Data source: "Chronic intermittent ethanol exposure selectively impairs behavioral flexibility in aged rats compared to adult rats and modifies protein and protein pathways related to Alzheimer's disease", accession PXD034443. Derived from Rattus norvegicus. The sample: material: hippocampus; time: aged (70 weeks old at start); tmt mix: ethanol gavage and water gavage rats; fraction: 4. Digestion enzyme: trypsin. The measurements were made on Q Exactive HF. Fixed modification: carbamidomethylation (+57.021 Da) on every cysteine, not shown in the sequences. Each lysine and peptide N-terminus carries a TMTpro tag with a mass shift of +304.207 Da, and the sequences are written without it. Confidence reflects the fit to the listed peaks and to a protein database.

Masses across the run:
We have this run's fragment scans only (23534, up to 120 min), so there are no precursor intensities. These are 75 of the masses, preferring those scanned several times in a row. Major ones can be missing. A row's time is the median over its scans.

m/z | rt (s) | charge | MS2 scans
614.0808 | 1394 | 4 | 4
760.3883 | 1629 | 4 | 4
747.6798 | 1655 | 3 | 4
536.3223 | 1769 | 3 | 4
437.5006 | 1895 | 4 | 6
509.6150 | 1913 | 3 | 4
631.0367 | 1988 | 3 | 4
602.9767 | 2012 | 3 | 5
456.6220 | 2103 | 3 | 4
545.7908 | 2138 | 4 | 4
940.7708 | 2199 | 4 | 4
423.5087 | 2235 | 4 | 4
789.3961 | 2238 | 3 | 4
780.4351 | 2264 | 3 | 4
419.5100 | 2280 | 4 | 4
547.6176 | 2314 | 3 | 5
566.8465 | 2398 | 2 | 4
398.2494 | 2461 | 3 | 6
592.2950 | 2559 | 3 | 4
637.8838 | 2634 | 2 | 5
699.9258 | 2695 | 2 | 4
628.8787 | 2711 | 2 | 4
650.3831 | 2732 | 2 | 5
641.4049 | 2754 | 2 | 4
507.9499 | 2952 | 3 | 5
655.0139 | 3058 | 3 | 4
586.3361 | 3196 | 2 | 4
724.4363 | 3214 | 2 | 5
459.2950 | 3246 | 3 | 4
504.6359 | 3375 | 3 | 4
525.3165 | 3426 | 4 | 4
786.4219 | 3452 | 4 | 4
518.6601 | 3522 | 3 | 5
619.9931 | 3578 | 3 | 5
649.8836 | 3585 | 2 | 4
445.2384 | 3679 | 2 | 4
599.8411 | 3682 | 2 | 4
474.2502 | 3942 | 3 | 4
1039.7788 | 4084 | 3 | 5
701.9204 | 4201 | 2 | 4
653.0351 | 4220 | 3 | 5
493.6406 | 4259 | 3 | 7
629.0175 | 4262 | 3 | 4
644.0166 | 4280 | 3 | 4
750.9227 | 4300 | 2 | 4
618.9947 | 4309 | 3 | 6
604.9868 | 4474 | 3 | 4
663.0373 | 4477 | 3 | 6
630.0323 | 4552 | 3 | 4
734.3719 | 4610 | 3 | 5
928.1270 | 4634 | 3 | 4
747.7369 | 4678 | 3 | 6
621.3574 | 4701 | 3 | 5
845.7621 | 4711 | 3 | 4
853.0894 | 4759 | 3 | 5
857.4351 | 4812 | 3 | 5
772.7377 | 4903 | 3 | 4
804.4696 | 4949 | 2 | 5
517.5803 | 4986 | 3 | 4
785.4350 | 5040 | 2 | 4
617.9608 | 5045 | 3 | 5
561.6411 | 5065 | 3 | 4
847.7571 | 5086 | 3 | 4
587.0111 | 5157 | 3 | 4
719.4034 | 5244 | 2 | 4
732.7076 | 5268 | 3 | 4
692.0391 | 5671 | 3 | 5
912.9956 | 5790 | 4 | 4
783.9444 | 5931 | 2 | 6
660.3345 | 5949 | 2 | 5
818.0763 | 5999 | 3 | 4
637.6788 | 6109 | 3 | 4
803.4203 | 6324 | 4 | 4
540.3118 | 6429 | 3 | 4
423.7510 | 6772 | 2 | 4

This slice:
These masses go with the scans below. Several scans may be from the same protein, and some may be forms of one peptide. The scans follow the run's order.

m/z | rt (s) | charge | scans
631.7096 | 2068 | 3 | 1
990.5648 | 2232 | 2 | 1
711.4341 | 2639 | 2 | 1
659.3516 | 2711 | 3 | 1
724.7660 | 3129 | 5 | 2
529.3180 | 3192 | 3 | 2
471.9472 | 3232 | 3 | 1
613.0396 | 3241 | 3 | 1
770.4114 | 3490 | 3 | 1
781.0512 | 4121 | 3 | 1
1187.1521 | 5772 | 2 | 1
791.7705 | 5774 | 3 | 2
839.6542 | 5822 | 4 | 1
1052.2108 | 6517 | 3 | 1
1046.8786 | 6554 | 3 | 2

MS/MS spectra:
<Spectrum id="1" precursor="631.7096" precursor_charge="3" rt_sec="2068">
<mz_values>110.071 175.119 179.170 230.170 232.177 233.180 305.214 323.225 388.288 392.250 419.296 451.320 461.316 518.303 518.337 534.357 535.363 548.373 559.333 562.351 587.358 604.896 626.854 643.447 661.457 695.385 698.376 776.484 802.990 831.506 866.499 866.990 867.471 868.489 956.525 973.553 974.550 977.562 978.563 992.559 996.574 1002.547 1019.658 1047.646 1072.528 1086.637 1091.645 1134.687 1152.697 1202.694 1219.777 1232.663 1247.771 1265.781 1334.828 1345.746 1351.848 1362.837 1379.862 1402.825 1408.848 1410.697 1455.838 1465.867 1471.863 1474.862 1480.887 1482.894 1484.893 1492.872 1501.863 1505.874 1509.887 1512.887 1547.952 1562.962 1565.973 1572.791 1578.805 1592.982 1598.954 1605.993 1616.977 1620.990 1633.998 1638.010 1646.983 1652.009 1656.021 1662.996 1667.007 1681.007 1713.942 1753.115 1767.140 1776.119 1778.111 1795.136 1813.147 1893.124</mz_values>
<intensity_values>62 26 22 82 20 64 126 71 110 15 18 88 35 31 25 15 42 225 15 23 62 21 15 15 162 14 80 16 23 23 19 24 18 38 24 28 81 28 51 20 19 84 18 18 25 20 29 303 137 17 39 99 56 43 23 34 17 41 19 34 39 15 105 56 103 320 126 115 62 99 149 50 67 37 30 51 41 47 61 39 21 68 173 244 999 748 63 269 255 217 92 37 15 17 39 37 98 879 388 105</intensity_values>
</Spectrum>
Interpretation: RGS[Phospho]KDLPK
Confidence: good
Close rivals: n/a
Source protein: MTCL family member 3 (Mtcl3, A0ABK0L8H3)
Peak labels: b5-H3PO4 = 1134.687; y2 = 548.373; y3 = 661.457; whole tag = 305.214; precursor = 1893.124; b5 = 1232.663; y1 = 451.320; b3-H3PO4 = 587.358; b6-H3PO4 = 1247.771; b1 = 461.316; b6 = 1345.746; b2 = 518.337; y7-H3PO4 = 1334.828; y5++ = 604.896; b4-H3PO4 = 1019.658; y4 = 776.484; y3-H2O = 643.447

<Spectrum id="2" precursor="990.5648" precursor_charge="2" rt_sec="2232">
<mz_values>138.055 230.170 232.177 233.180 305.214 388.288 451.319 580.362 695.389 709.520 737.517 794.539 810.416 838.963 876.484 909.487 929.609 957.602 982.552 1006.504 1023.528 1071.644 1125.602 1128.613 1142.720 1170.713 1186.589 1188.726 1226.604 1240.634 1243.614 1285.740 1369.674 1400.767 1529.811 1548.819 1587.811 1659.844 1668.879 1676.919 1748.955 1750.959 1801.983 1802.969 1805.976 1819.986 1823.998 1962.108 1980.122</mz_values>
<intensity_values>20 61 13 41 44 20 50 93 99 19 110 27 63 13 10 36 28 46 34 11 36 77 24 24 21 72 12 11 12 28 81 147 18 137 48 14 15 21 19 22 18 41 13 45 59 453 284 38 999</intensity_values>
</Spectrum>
Interpretation: KGYNVN[Deamidated]DEK
Confidence: firm
Close rivals: n/a
Source protein: Brain acid soluble protein 1 (Basp1, Q05175)
Peak labels: precursor = 1980.122; b6 = 1285.740; b7 = 1400.767; b1 = 737.517; y3 = 695.389; y2 = 580.362; y8 = 1243.614; b4 = 1071.644; b5 = 1170.713; y4 = 810.416; y1 = 451.319; b8 = 1529.811; b3 = 957.602; whole tag = 305.214; y6 = 1023.528; y5 = 909.487; a3 = 929.609; b2 = 794.539; a5 = 1142.720; a1 = 709.520; y7 = 1186.589; y6-NH3 = 1006.504

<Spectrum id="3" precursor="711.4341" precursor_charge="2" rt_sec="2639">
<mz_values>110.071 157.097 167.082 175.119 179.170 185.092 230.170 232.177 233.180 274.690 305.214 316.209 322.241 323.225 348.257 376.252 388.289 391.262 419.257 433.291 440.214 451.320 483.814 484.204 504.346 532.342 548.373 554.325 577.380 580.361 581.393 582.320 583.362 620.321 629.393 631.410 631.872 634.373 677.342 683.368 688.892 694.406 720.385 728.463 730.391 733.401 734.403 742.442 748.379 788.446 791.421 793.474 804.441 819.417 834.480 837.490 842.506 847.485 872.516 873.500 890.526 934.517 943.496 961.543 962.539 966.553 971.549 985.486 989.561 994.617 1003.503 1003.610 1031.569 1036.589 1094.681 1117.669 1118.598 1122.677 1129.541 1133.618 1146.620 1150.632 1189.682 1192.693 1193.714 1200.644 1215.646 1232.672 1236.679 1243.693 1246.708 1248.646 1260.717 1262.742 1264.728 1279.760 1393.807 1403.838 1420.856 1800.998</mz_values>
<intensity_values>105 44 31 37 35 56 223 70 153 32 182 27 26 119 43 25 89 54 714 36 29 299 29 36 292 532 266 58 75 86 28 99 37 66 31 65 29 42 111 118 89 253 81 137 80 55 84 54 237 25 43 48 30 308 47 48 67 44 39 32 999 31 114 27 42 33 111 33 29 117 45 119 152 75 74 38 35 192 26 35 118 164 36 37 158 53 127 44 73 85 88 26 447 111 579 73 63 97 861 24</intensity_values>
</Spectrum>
Interpretation: NIPVNEK
Confidence: firm
Close rivals: n/a
Source protein: Histone deacetylase complex subunit SAP30L (Sap30l, D3ZJK3)
Peak labels: y5 = 890.526; b1 = 419.257; b2 = 532.342; y1 = 451.320; a2 = 504.346; y3 = 694.406; whole tag = 305.214; b4 = 728.463; y6 = 1003.610; b6 = 971.549; y2 = 580.361; b5 = 842.506; a1 = 391.262; y4 = 793.474; y5-H2O = 872.516; y5-NH3 = 873.500; b3 = 629.393; int(PVNE) = 440.214

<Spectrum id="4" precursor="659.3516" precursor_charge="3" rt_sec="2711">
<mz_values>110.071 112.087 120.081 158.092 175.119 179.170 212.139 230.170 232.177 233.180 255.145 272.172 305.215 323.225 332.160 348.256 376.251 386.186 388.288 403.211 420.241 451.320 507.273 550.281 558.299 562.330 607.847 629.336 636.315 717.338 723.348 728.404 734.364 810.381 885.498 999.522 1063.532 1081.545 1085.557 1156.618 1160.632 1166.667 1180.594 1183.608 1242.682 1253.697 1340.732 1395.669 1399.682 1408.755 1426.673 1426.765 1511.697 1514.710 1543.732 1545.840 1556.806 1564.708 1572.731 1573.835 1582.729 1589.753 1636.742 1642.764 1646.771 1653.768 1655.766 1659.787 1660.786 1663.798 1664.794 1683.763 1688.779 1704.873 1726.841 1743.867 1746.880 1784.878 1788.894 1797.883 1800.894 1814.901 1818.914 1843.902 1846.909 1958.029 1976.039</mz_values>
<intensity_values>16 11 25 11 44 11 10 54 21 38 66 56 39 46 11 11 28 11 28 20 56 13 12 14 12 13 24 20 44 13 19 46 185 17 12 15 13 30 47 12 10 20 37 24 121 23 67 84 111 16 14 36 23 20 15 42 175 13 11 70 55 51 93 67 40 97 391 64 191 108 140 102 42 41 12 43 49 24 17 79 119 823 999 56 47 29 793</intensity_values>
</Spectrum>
Interpretation: DSESSKPSFMPR
Confidence: firm
Close rivals: n/a
Source protein: E3 ubiquitin-protein ligase HECTD3 (Hectd3, F1LVZ9)
Peak labels: precursor = 1976.039; y6 = 734.364; y11 = 1556.806; b6 = 1242.682; b9 = 1573.835; y9 = 1340.732; y2-NH3 = 255.145; b1 = 420.241; y2 = 272.172; b3 = 636.315; y1 = 175.119; a9 = 1545.840; b10 = 1704.873; whole tag = 305.215; b8 = 1426.765; imm. F = 120.081; y8 = 1253.697; y3 = 403.211; y7 = 1166.667; b4 = 723.348; b5 = 810.381; b8-H2O = 1408.755; y4 = 550.281; y6-NH3 = 717.338; b2 = 507.273; y3-NH3 = 386.186; y1-NH3 = 158.092; imm. R-NH3 = 112.087
Apparently also in the isolation window: AWGNNQDGVVASQPAR [z=3] - y5 = 558.299; b2 = 562.330; y6 = 629.336; y7 = 728.404; y10 = 999.522

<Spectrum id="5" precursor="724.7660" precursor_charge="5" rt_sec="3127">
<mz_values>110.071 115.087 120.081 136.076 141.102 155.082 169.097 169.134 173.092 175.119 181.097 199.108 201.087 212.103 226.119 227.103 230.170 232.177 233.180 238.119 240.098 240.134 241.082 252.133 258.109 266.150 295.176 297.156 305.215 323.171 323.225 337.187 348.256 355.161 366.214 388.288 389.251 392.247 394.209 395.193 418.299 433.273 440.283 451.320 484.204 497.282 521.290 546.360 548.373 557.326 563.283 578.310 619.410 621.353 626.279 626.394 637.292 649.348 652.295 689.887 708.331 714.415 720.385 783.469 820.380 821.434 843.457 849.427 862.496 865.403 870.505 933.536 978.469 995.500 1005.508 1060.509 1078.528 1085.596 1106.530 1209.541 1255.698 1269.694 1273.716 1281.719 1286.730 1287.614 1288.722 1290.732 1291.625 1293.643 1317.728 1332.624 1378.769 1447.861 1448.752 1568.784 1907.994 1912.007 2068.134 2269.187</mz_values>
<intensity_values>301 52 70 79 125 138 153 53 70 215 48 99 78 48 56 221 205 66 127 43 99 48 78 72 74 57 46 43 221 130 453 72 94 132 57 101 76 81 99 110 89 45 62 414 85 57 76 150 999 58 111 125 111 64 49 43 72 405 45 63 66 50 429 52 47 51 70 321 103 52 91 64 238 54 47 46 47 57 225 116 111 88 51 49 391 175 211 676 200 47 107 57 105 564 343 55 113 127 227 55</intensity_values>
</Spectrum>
Interpretation: SEGAAEEQPEPAPAPEQEAAAPGPAAGGEAPK
Confidence: good
Close rivals: n/a
Source protein: Brain acid soluble protein 1 (Basp1, Q05175)
Peak labels: y2 = 548.373; b5 = 720.385; y1 = 451.320; b4 = 649.348; b6 = 849.427; b7 = 978.469; b8 = 1106.530; whole tag = 305.215; int(EQP) = 355.161; int(APGP) = 323.171; b3 = 578.310; y11 = 1255.698; int(PEPAPA) = 563.283; y3 = 619.410; int(PEPA) = 395.193; y6 = 862.496; int(PGPAA) = 394.209; int(EGA-H2O) = 240.098; int(EEQP) = 484.204; b1 = 392.247; b2 = 521.290; int(EGA) = 258.109; int(PAPA) = 337.187; int(PGP) = 252.133; y7 = 933.536; a4 = 621.353; int(PAP) = 266.150; y4-NH3++ = 366.214; b10 = 1332.624; int(APG) = 226.119; a6 = 821.434; int(PEQEAA) = 626.279; int(APA) = 240.134; a8 = 1078.528; int(PAPEQE) = 652.295; int(AAPG) = 297.156

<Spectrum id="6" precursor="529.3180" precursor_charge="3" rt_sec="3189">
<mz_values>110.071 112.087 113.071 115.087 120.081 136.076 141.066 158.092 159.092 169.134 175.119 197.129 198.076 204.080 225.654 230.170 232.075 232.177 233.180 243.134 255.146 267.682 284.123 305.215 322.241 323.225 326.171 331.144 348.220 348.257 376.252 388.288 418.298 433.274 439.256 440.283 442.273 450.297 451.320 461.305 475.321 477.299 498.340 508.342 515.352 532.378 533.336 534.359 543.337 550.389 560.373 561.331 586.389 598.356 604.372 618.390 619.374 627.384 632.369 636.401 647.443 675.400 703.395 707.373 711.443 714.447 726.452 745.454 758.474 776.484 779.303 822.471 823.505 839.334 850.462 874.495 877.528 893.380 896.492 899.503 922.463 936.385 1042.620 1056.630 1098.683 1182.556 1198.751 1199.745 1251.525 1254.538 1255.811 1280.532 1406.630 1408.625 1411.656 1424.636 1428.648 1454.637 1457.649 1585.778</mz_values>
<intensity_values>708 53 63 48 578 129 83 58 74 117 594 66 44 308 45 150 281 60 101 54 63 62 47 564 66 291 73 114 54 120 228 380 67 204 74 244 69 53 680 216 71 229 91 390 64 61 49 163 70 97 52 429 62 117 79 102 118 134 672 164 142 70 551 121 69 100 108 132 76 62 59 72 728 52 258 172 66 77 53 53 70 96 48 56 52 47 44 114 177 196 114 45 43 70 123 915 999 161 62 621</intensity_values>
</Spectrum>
Interpretation: QQALELM[Oxidation]K as its M+1 isotope
Confidence: good
Close rivals: n/a
Source protein: Biotinidase (Btd, Q5FVF9)
Peak labels: y1 = 451.320; b3 = 632.369; whole tag = 305.215; b2 = 561.331; b1 = 433.274; b5 = 874.495; y2-CH4SO = 534.359; y3-CH4SO = 647.443; b4 = 745.454; y2 = 598.356; a3 = 604.372; y4-H2O = 822.471; y3 = 711.443; y4-CH4SO = 776.484; a2 = 533.336

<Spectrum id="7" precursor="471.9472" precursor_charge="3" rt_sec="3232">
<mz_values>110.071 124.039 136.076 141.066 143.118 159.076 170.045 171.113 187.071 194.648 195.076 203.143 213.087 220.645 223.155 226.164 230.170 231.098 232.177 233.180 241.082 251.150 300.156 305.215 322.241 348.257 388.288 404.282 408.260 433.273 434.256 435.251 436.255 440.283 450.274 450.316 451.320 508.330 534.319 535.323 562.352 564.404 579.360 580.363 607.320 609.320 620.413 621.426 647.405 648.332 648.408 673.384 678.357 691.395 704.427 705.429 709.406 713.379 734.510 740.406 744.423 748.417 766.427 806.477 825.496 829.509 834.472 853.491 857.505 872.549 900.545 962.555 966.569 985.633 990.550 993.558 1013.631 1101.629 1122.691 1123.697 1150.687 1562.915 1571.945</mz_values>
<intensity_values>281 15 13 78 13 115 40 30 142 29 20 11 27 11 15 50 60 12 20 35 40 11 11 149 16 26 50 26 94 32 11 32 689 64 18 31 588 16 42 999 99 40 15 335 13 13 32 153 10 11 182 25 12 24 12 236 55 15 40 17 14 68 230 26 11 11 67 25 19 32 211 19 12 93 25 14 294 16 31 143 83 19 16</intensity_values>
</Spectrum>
Interpretation: MVIGEEK
Confidence: good
Close rivals: n/a
Source protein: Phosphatidate cytidylyltransferase, mitochondrial (Tamm41, D3ZKT0)
Peak labels: b2 = 535.323; b1 = 436.255; y1 = 451.320; y2 = 580.363; b4 = 705.429; y4 = 766.427; b3 = 648.408; whole tag = 305.215; int(GE) = 187.071; int(GE-CO) = 159.076; y2-H2O = 562.352; a1 = 408.260; y4-H2O = 748.417; b5 = 834.472; y3 = 709.406; y1++ = 226.164; a3 = 620.413; int(IG) = 171.113; a5 = 806.477; y3-H2O = 691.395; int(IG-CO) = 143.118; int(IGE) = 300.156

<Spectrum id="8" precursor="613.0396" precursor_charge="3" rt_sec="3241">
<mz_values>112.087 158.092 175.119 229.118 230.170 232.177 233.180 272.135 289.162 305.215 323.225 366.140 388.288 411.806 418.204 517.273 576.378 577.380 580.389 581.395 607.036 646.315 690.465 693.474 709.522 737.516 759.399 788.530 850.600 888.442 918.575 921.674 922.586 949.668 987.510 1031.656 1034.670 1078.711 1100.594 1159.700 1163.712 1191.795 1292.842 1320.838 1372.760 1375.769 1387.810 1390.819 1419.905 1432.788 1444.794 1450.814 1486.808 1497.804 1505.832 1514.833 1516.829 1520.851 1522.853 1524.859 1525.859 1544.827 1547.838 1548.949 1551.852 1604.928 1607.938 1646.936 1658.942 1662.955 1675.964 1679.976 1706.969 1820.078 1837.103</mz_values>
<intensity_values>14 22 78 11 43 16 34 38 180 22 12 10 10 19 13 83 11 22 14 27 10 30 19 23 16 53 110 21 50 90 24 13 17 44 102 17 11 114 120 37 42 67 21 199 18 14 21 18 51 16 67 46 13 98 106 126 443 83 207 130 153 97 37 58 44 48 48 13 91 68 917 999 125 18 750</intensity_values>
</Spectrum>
Interpretation: KIVELEVENR
Confidence: firm
Close rivals: n/a
Source protein: MTCL family member 3 (Mtcl3, A0ABK0L8H3)
Peak labels: precursor = 1837.103; b6 = 1320.838; y2 = 289.162; y9 = 1100.594; b4 = 1078.711; y6 = 759.399; y8 = 987.510; y7 = 888.442; y4 = 517.273; y1 = 175.119; b5 = 1191.795; b8 = 1548.949; b1 = 737.516; b7 = 1419.905; b2 = 850.600; b3 = 949.668; y2-NH3 = 272.135; y5 = 646.315; y1-NH3 = 158.092; whole tag = 305.215; a6 = 1292.842; a1 = 709.522; imm. R-NH3 = 112.087; a3 = 921.674; y3 = 418.204; precursor-H2O+++ = 607.036

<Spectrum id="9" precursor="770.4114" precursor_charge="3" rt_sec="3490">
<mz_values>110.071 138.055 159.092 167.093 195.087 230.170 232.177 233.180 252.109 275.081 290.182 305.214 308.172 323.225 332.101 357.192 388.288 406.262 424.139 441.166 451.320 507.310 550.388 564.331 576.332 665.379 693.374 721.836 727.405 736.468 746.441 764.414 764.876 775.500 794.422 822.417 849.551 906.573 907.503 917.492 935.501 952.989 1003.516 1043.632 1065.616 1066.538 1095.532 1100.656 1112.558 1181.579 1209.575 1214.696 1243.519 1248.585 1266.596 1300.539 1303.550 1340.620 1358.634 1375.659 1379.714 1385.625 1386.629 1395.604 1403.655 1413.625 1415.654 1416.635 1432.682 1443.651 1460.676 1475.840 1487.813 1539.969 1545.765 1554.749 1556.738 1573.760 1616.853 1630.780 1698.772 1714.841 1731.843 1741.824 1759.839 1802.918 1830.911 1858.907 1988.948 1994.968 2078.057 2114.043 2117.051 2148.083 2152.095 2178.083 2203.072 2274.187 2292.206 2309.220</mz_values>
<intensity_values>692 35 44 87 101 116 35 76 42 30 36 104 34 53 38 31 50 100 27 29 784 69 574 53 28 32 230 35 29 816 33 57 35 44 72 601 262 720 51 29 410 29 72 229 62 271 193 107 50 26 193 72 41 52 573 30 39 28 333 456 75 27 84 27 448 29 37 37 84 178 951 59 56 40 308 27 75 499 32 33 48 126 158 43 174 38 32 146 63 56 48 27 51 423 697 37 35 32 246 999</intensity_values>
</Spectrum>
Interpretation: TTGEELCNGHGLWVK
Confidence: firm
Close rivals: n/a
Source protein: E3 ubiquitin-protein ligase HECTD3 (Hectd3, F1LVZ9)
Peak labels: precursor = 2309.220; b11 = 1460.676; y3 = 736.468; y1 = 451.320; y5 = 906.573; imm. H = 110.071; b5 = 822.417; y2 = 550.388; b9 = 1266.596; b12 = 1573.760; a10 = 1375.659; b10 = 1403.655; b6 = 935.501; a12 = 1545.765; y4 = 849.551; b4 = 693.374; y6 = 1043.632; b7 = 1095.532; b8 = 1209.575; b11-NH3 = 1443.651; b13 = 1759.839; a13 = 1731.843; b14 = 1858.907; y7 = 1100.656; whole tag = 305.214; int(GH) = 195.087; b1 = 406.262; int(GH-CO) = 167.093; b10-NH3 = 1386.629; a11 = 1432.682; b12-NH3 = 1556.738; a5 = 794.422; y8 = 1214.696; b2 = 507.310; precursor-H2O+++ = 764.414; y10 = 1487.813; b3 = 564.331; b9-H2O = 1248.585; a6 = 907.503; imm. W = 159.092; b13-H2O = 1741.824; int(GHG) = 252.109; int(CNG) = 332.101; y13 = 1802.918; b11-H2O++ = 721.836; int(HGL) = 308.172; y11 = 1616.853; a14 = 1830.911; a4 = 665.379; int(GLW) = 357.192; int(CN) = 275.081; b6-H2O = 917.492; a8 = 1181.579

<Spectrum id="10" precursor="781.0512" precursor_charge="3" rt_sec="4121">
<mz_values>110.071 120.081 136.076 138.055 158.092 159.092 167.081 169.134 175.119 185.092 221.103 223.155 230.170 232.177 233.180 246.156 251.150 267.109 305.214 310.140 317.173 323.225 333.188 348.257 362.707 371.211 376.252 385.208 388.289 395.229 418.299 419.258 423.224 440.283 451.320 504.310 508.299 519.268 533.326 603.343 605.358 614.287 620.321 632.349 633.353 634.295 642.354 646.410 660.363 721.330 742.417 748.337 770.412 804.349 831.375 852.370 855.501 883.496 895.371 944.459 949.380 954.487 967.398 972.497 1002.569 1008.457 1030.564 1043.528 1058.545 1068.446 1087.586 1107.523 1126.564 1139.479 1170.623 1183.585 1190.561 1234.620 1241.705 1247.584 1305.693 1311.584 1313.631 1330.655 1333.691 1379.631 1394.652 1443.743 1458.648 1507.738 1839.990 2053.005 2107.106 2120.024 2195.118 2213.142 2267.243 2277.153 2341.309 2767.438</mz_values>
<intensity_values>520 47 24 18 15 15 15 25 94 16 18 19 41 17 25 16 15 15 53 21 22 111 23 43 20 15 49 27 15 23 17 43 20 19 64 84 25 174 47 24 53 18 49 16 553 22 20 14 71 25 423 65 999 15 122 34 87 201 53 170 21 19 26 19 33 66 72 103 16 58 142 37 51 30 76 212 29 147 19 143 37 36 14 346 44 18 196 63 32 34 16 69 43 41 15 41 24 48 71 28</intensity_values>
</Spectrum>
Interpretation: AQEHIFGM[Oxidation]VLM[Oxidation]NDWSAR
Confidence: firm
Close rivals: n/a
Source protein: Fumarylacetoacetase (Fah, P25093)
Peak labels: b4 = 770.412; b3 = 633.353; imm. H = 110.071; a4 = 742.417; b5 = 883.496; y12-CH4SO = 1394.652; y4 = 519.268; y8-CH4SO = 944.459; b8 = 1234.620; y11-CH4SO = 1247.584; b7 = 1087.586; y7-CH4SO = 831.375; y9-CH4SO = 1043.528; y1 = 175.119; a5 = 855.501; b2 = 504.310; b8-CH4SO = 1170.623; b6 = 1030.564; y8 = 1008.457; y6 = 748.337; y7 = 895.371; a3 = 605.358; whole tag = 305.214; b1 = 376.252; imm. F = 120.081; b9 = 1333.691; a1 = 348.257; y9 = 1107.523; a9 = 1305.693; y11 = 1311.584; y13-CH4SO = 1507.738; a6 = 1002.569; y12 = 1458.648; y10-CH4SO = 1190.561; y3 = 333.188; y5 = 634.295; int(HI-CO) = 223.155; y2 = 246.156; imm. W = 159.092; int(EH) = 267.109; int(HI) = 251.150; y1-NH3 = 158.092

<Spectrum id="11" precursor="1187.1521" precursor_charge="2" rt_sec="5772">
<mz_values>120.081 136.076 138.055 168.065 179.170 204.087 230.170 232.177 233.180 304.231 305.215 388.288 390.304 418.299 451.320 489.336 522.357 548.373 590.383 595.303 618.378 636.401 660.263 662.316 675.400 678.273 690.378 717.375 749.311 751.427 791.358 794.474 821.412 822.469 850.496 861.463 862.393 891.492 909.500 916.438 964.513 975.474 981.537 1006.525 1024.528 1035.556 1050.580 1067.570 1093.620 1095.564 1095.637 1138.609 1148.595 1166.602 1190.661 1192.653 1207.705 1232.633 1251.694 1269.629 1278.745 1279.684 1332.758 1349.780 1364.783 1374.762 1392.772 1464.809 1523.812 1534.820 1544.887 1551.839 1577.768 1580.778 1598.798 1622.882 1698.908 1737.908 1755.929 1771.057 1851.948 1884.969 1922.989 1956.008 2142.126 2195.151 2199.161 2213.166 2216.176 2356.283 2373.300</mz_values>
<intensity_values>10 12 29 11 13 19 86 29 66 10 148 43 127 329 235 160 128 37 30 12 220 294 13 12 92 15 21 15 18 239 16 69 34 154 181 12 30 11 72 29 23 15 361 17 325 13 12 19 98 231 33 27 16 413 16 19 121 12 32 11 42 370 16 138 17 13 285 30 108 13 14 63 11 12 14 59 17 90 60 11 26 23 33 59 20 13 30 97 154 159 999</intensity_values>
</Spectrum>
Interpretation: IAEGFSDAALIMVDNAK
Confidence: firm
Close rivals: n/a
Source protein: ER membrane protein complex subunit 8 (Emc8, Q5FVL2)
Peak labels: precursor = 2373.300; b9 = 1166.602; b10 = 1279.684; y6 = 981.537; b1 = 418.299; b7 = 1024.528; y3 = 636.401; b11 = 1392.772; y4 = 751.427; y1 = 451.320; b8 = 1095.564; b3 = 618.378; y5 = 850.496; b2 = 489.336; b5 = 822.469; whole tag = 305.215; y10 = 1349.780; y2 = 522.357; a1 = 390.304; y8 = 1207.705; b12 = 1523.812; b4 = 675.400; b14 = 1737.908; b6 = 909.500; a5 = 794.474; y12 = 1551.839; y14 = 1755.929; b13 = 1622.882; y16 = 1956.008; y9 = 1278.745; b16 = 1922.989; a10 = 1251.694; y11 = 1464.809; a3 = 590.383; a9 = 1138.609; b15 = 1851.948; y15 = 1884.969; y6-NH3 = 964.513; a8 = 1067.570; a11 = 1364.783; b7-H2O = 1006.525; y13 = 1698.908; b9-H2O = 1148.595; y10-NH3 = 1332.758; b11-H2O = 1374.762; y12-NH3 = 1534.820; b6-H2O = 891.492; imm. F = 120.081

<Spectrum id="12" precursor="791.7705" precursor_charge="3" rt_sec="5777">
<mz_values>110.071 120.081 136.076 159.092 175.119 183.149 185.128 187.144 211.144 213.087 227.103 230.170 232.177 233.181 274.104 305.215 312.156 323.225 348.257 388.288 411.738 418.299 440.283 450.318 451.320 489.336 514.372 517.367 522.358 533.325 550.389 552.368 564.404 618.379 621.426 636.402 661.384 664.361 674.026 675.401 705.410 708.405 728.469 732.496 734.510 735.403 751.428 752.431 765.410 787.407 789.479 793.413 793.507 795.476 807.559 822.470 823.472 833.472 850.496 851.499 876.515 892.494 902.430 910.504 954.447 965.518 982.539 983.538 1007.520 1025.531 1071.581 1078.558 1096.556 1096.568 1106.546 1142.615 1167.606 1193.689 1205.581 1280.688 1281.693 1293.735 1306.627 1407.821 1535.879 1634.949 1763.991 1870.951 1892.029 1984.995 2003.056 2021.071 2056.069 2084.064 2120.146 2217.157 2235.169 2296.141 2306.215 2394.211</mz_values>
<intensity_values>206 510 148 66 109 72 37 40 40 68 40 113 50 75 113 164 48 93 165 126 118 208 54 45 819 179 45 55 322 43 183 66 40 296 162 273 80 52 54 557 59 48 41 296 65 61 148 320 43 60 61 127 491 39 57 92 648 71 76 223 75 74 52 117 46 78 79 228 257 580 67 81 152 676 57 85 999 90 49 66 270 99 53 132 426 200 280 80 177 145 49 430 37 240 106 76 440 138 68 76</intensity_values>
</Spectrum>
The same neutral mass as scan 11, at another charge and at about the same time. Shared peaks include scan 11's b3, b4, b5, y1, y2, y3, y4 and y5.
Interpretation: IAEGFSDAALIMVDNAK
Confidence: firm
Close rivals: n/a
Source protein: ER membrane protein complex subunit 8 (Emc8, Q5FVL2)
Peak labels: y1 = 451.320; b4 = 675.401; imm. F = 120.081; y2 = 522.358; b3 = 618.379; y3 = 636.402; b1 = 418.299; b2 = 489.336; whole tag = 305.215; y4 = 751.428; int(SDA) = 274.104; b5 = 822.470; y5 = 850.496; y5-NH3 = 833.472

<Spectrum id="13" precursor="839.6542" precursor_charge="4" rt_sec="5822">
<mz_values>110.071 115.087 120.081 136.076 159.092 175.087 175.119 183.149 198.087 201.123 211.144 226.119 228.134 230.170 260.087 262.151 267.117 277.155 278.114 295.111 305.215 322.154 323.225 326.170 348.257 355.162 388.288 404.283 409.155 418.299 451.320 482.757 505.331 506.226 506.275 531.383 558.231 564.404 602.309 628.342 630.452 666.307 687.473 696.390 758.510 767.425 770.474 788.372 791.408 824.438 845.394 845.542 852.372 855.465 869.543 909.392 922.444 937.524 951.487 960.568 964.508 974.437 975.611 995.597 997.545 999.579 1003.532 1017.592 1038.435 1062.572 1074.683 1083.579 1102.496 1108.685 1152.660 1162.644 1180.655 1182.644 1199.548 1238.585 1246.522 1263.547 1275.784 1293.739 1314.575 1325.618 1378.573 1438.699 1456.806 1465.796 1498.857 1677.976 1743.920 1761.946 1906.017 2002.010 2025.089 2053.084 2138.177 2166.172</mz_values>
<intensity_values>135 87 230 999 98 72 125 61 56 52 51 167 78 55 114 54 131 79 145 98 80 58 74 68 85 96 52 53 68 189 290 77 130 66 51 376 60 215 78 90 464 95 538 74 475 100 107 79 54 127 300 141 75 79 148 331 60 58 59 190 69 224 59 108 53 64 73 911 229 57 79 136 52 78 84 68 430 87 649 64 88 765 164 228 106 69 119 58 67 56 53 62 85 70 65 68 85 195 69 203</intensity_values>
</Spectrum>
Interpretation: LLVGASDGYLYMYNLDPQEGGECALM[Oxidation]R
Confidence: firm
Close rivals: n/a
Source protein: WD repeat domain phosphoinositide-interacting protein 2 (Wipi2, Q6AY57)
Peak labels: imm. Y = 136.076; b8 = 1017.592; y11 = 1263.547; y11-CH4SO = 1199.548; b4 = 687.473; b5 = 758.510; b3 = 630.452; b9 = 1180.655; b2 = 531.383; y8 = 909.392; y8-CH4SO = 845.394; y9 = 1038.435; b10 = 1293.739; y9-CH4SO = 974.437; b7 = 960.568; b1 = 418.299; int(PQ) = 226.119; int(YN) = 278.114; b6 = 845.542; int(YM-CO) = 267.117; y1 = 175.119; y12 = 1378.573; int(SDG) = 260.087; y12-CH4SO = 1314.575; int(YM) = 295.111; int(PQE) = 355.162; y5 = 666.307; y11-NH3 = 1246.522; a9 = 1152.660; whole tag = 305.215; int(YL) = 277.155; y7-CH4SO = 788.372; int(NL) = 228.134; y5-CH4SO = 602.309; y7 = 852.372; int(LDP) = 326.170; int(MYN) = 409.155; b9-H2O = 1162.644; b11 = 1456.806; int(YNLD) = 506.226; b8-H2O = 999.579; y2 = 322.154; y10-CH4SO = 1102.496; y4 = 506.275
Apparently also in the isolation window: DLYANTVLSGGTTMYPGIADR [z=3] - y6 = 628.342; b3 = 696.390; b4 = 767.425; y7 = 791.408; y8 = 922.444; y12 = 1238.585; y13 = 1325.618; y14 = 1438.699

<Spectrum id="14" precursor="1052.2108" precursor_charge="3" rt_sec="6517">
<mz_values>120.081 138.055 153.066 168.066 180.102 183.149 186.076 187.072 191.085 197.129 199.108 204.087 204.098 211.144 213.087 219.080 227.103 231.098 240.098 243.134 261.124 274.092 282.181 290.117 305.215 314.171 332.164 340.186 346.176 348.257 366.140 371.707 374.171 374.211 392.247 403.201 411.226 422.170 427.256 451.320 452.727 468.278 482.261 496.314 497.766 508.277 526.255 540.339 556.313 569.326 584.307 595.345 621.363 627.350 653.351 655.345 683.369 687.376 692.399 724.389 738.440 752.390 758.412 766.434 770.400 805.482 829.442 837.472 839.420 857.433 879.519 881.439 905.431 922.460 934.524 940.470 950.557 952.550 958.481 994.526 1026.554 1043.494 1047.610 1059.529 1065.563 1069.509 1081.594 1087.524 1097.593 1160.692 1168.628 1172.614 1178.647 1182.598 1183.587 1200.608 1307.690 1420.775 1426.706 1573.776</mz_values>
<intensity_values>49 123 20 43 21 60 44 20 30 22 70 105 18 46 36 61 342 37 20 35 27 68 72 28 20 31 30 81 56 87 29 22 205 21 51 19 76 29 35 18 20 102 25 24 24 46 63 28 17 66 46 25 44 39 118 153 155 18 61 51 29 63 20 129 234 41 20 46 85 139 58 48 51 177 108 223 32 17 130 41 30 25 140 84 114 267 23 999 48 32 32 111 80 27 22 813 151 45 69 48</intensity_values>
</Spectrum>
Interpretation: YTNSSTEIPEFPIAPEIALELLM[Oxidation]AAN
Confidence: good
Close rivals: n/a
Source protein: Elongin-C (Eloc, P83941)
Peak labels: b7 = 1087.524; b8 = 1200.608; int(PE) = 227.103; b7-H2O = 1069.509; b4 = 770.400; b6-H2O = 940.470; int(PEF) = 374.171; b3 = 683.369; int(PEFPIA) = 655.345; b5 = 857.433; b6 = 958.481; int(PEIALE) = 653.351; a8 = 1172.614; b1 = 468.278; b5-H2O = 839.420; a7 = 1059.529; int(EIP) = 340.186; int(IAPE) = 411.226; int(PIA) = 282.181; int(PE-CO) = 199.108; b10 = 1426.706; b2 = 569.326; b4-H2O = 752.390; int(M[Oxidation]A) = 219.080; int(IP-CO) = 183.149; imm. F = 120.081; b11 = 1573.776; int(PEFPI) = 584.307; int(IP) = 211.144; int(PIAPE) = 508.277; int(PIAPEI) = 621.363; int(TE) = 231.098; int(TE-H2O) = 213.087; int(EIAL) = 427.256; int(EI) = 243.134; int(EIA) = 314.171; int(M[Oxidation]A-CO) = 191.085; int(LM[Oxidation]A) = 332.164; y4 = 422.170; int(M[Oxidation]AA) = 290.117; b8-H2O = 1182.598; b8-NH3 = 1183.587; int(LLM[Oxidation]) = 374.211; y2-NH3 = 187.072; whole tag = 305.215; a5 = 829.442; int(LM[Oxidation]AA) = 403.201; y2 = 204.098

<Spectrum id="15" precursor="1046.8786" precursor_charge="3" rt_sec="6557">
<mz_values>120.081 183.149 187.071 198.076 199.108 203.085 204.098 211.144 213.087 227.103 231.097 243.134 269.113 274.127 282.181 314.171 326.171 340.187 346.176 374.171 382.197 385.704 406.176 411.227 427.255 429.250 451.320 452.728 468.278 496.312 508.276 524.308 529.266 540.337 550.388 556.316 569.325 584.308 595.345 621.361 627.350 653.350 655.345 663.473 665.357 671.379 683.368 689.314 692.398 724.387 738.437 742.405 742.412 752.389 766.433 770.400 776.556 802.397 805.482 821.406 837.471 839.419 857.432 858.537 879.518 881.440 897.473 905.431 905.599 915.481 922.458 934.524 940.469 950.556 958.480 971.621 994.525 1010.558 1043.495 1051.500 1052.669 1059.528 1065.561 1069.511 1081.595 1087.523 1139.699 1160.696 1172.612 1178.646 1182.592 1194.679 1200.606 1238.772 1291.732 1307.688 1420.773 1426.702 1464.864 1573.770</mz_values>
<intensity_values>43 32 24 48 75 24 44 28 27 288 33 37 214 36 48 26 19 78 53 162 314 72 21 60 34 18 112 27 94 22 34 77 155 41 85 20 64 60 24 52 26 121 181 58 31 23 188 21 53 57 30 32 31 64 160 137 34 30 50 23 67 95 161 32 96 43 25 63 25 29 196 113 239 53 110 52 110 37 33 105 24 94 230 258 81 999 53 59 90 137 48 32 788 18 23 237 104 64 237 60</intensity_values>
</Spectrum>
Relative to scan 14, the neutral mass is about 16.00 Da lighter. The peaks in common include that scan's b4, b5, b6, b7, b8, b10, b11 and y2. Moved by the same mass: that scan's y4 to 406.176.
Interpretation: YTNSSTEIPEFPIAPEIALELLMAAN
Confidence: good
Close rivals: n/a
Source protein: Elongin-C (Eloc, P83941)
Peak labels: b7 = 1087.523; b8 = 1200.606; b7-H2O = 1069.511; b6-H2O = 940.469; b3 = 683.368; int(PEFPIA) = 655.345; int(PEF) = 374.171; b5 = 857.432; b4 = 770.400; int(PEIALE) = 653.350; b6 = 958.480; b5-H2O = 839.419; a7 = 1059.528; b1 = 468.278; a8 = 1172.612; int(EIP) = 340.187; int(PEIAL) = 524.308; b4-H2O = 752.389; b10 = 1426.702; b2 = 569.325; b11 = 1573.770; int(PEFPI) = 584.308; int(IAPE) = 411.227; int(PIAPEI) = 621.361; int(PIA) = 282.181; b8-H2O = 1182.592; y2 = 204.098; imm. F = 120.081; int(EIAL) = 427.255; int(PIAPE) = 508.276; a4 = 742.405; b3-H2O = 665.357; int(EIA) = 314.171; y2-NH3 = 187.071; y4 = 406.176; int(FPIA) = 429.250

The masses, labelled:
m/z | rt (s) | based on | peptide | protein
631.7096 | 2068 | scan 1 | RGS[Phospho]KDLPK | Mtcl3
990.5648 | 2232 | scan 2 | KGYNVN[Deamidated]DEK | Basp1
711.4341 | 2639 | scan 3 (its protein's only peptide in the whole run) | NIPVNEK | Sap30l (rests on one peptide)
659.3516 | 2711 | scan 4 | DSESSKPSFMPR | Hectd3
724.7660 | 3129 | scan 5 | SEGAAEEQPEPAPAPEQEAAAPGPAAGGEAPK | Basp1
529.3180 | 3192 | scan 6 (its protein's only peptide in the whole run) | QQALELM[Oxidation]K as its M+1 isotope | Btd (rests on one peptide)
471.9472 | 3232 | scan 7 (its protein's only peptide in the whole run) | MVIGEEK | Tamm41 (rests on one peptide)
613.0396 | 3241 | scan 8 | KIVELEVENR | Mtcl3
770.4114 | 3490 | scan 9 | TTGEELCNGHGLWVK | Hectd3
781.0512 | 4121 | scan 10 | AQEHIFGM[Oxidation]VLM[Oxidation]NDWSAR | Fah
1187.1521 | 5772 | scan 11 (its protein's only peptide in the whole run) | IAEGFSDAALIMVDNAK | Emc8 (rests on one peptide)
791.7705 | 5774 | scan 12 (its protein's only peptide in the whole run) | IAEGFSDAALIMVDNAK | Emc8 (rests on one peptide)
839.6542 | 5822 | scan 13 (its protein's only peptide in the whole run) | LLVGASDGYLYMYNLDPQEGGECALM[Oxidation]R | Wipi2 (rests on one peptide)
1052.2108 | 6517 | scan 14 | YTNSSTEIPEFPIAPEIALELLM[Oxidation]AAN | Eloc
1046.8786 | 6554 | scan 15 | YTNSSTEIPEFPIAPEIALELLMAAN | Eloc

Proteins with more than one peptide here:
- Scans 1 and 8: 2 peptides of MTCL family member 3 (Mtcl3, A0ABK0L8H3). These scans cover residues 498-505 and 601-610 of its 974 residues.
- Scans 2 and 5: 2 peptides of Brain acid soluble protein 1 (Basp1, Q05175). These scans cover residues 10-18 and 91-122 of its 220 residues.
- Scans 4 and 9: 2 peptides of E3 ubiquitin-protein ligase HECTD3 (Hectd3, F1LVZ9). These scans cover residues 106-120 and 462-473 of its 861 residues.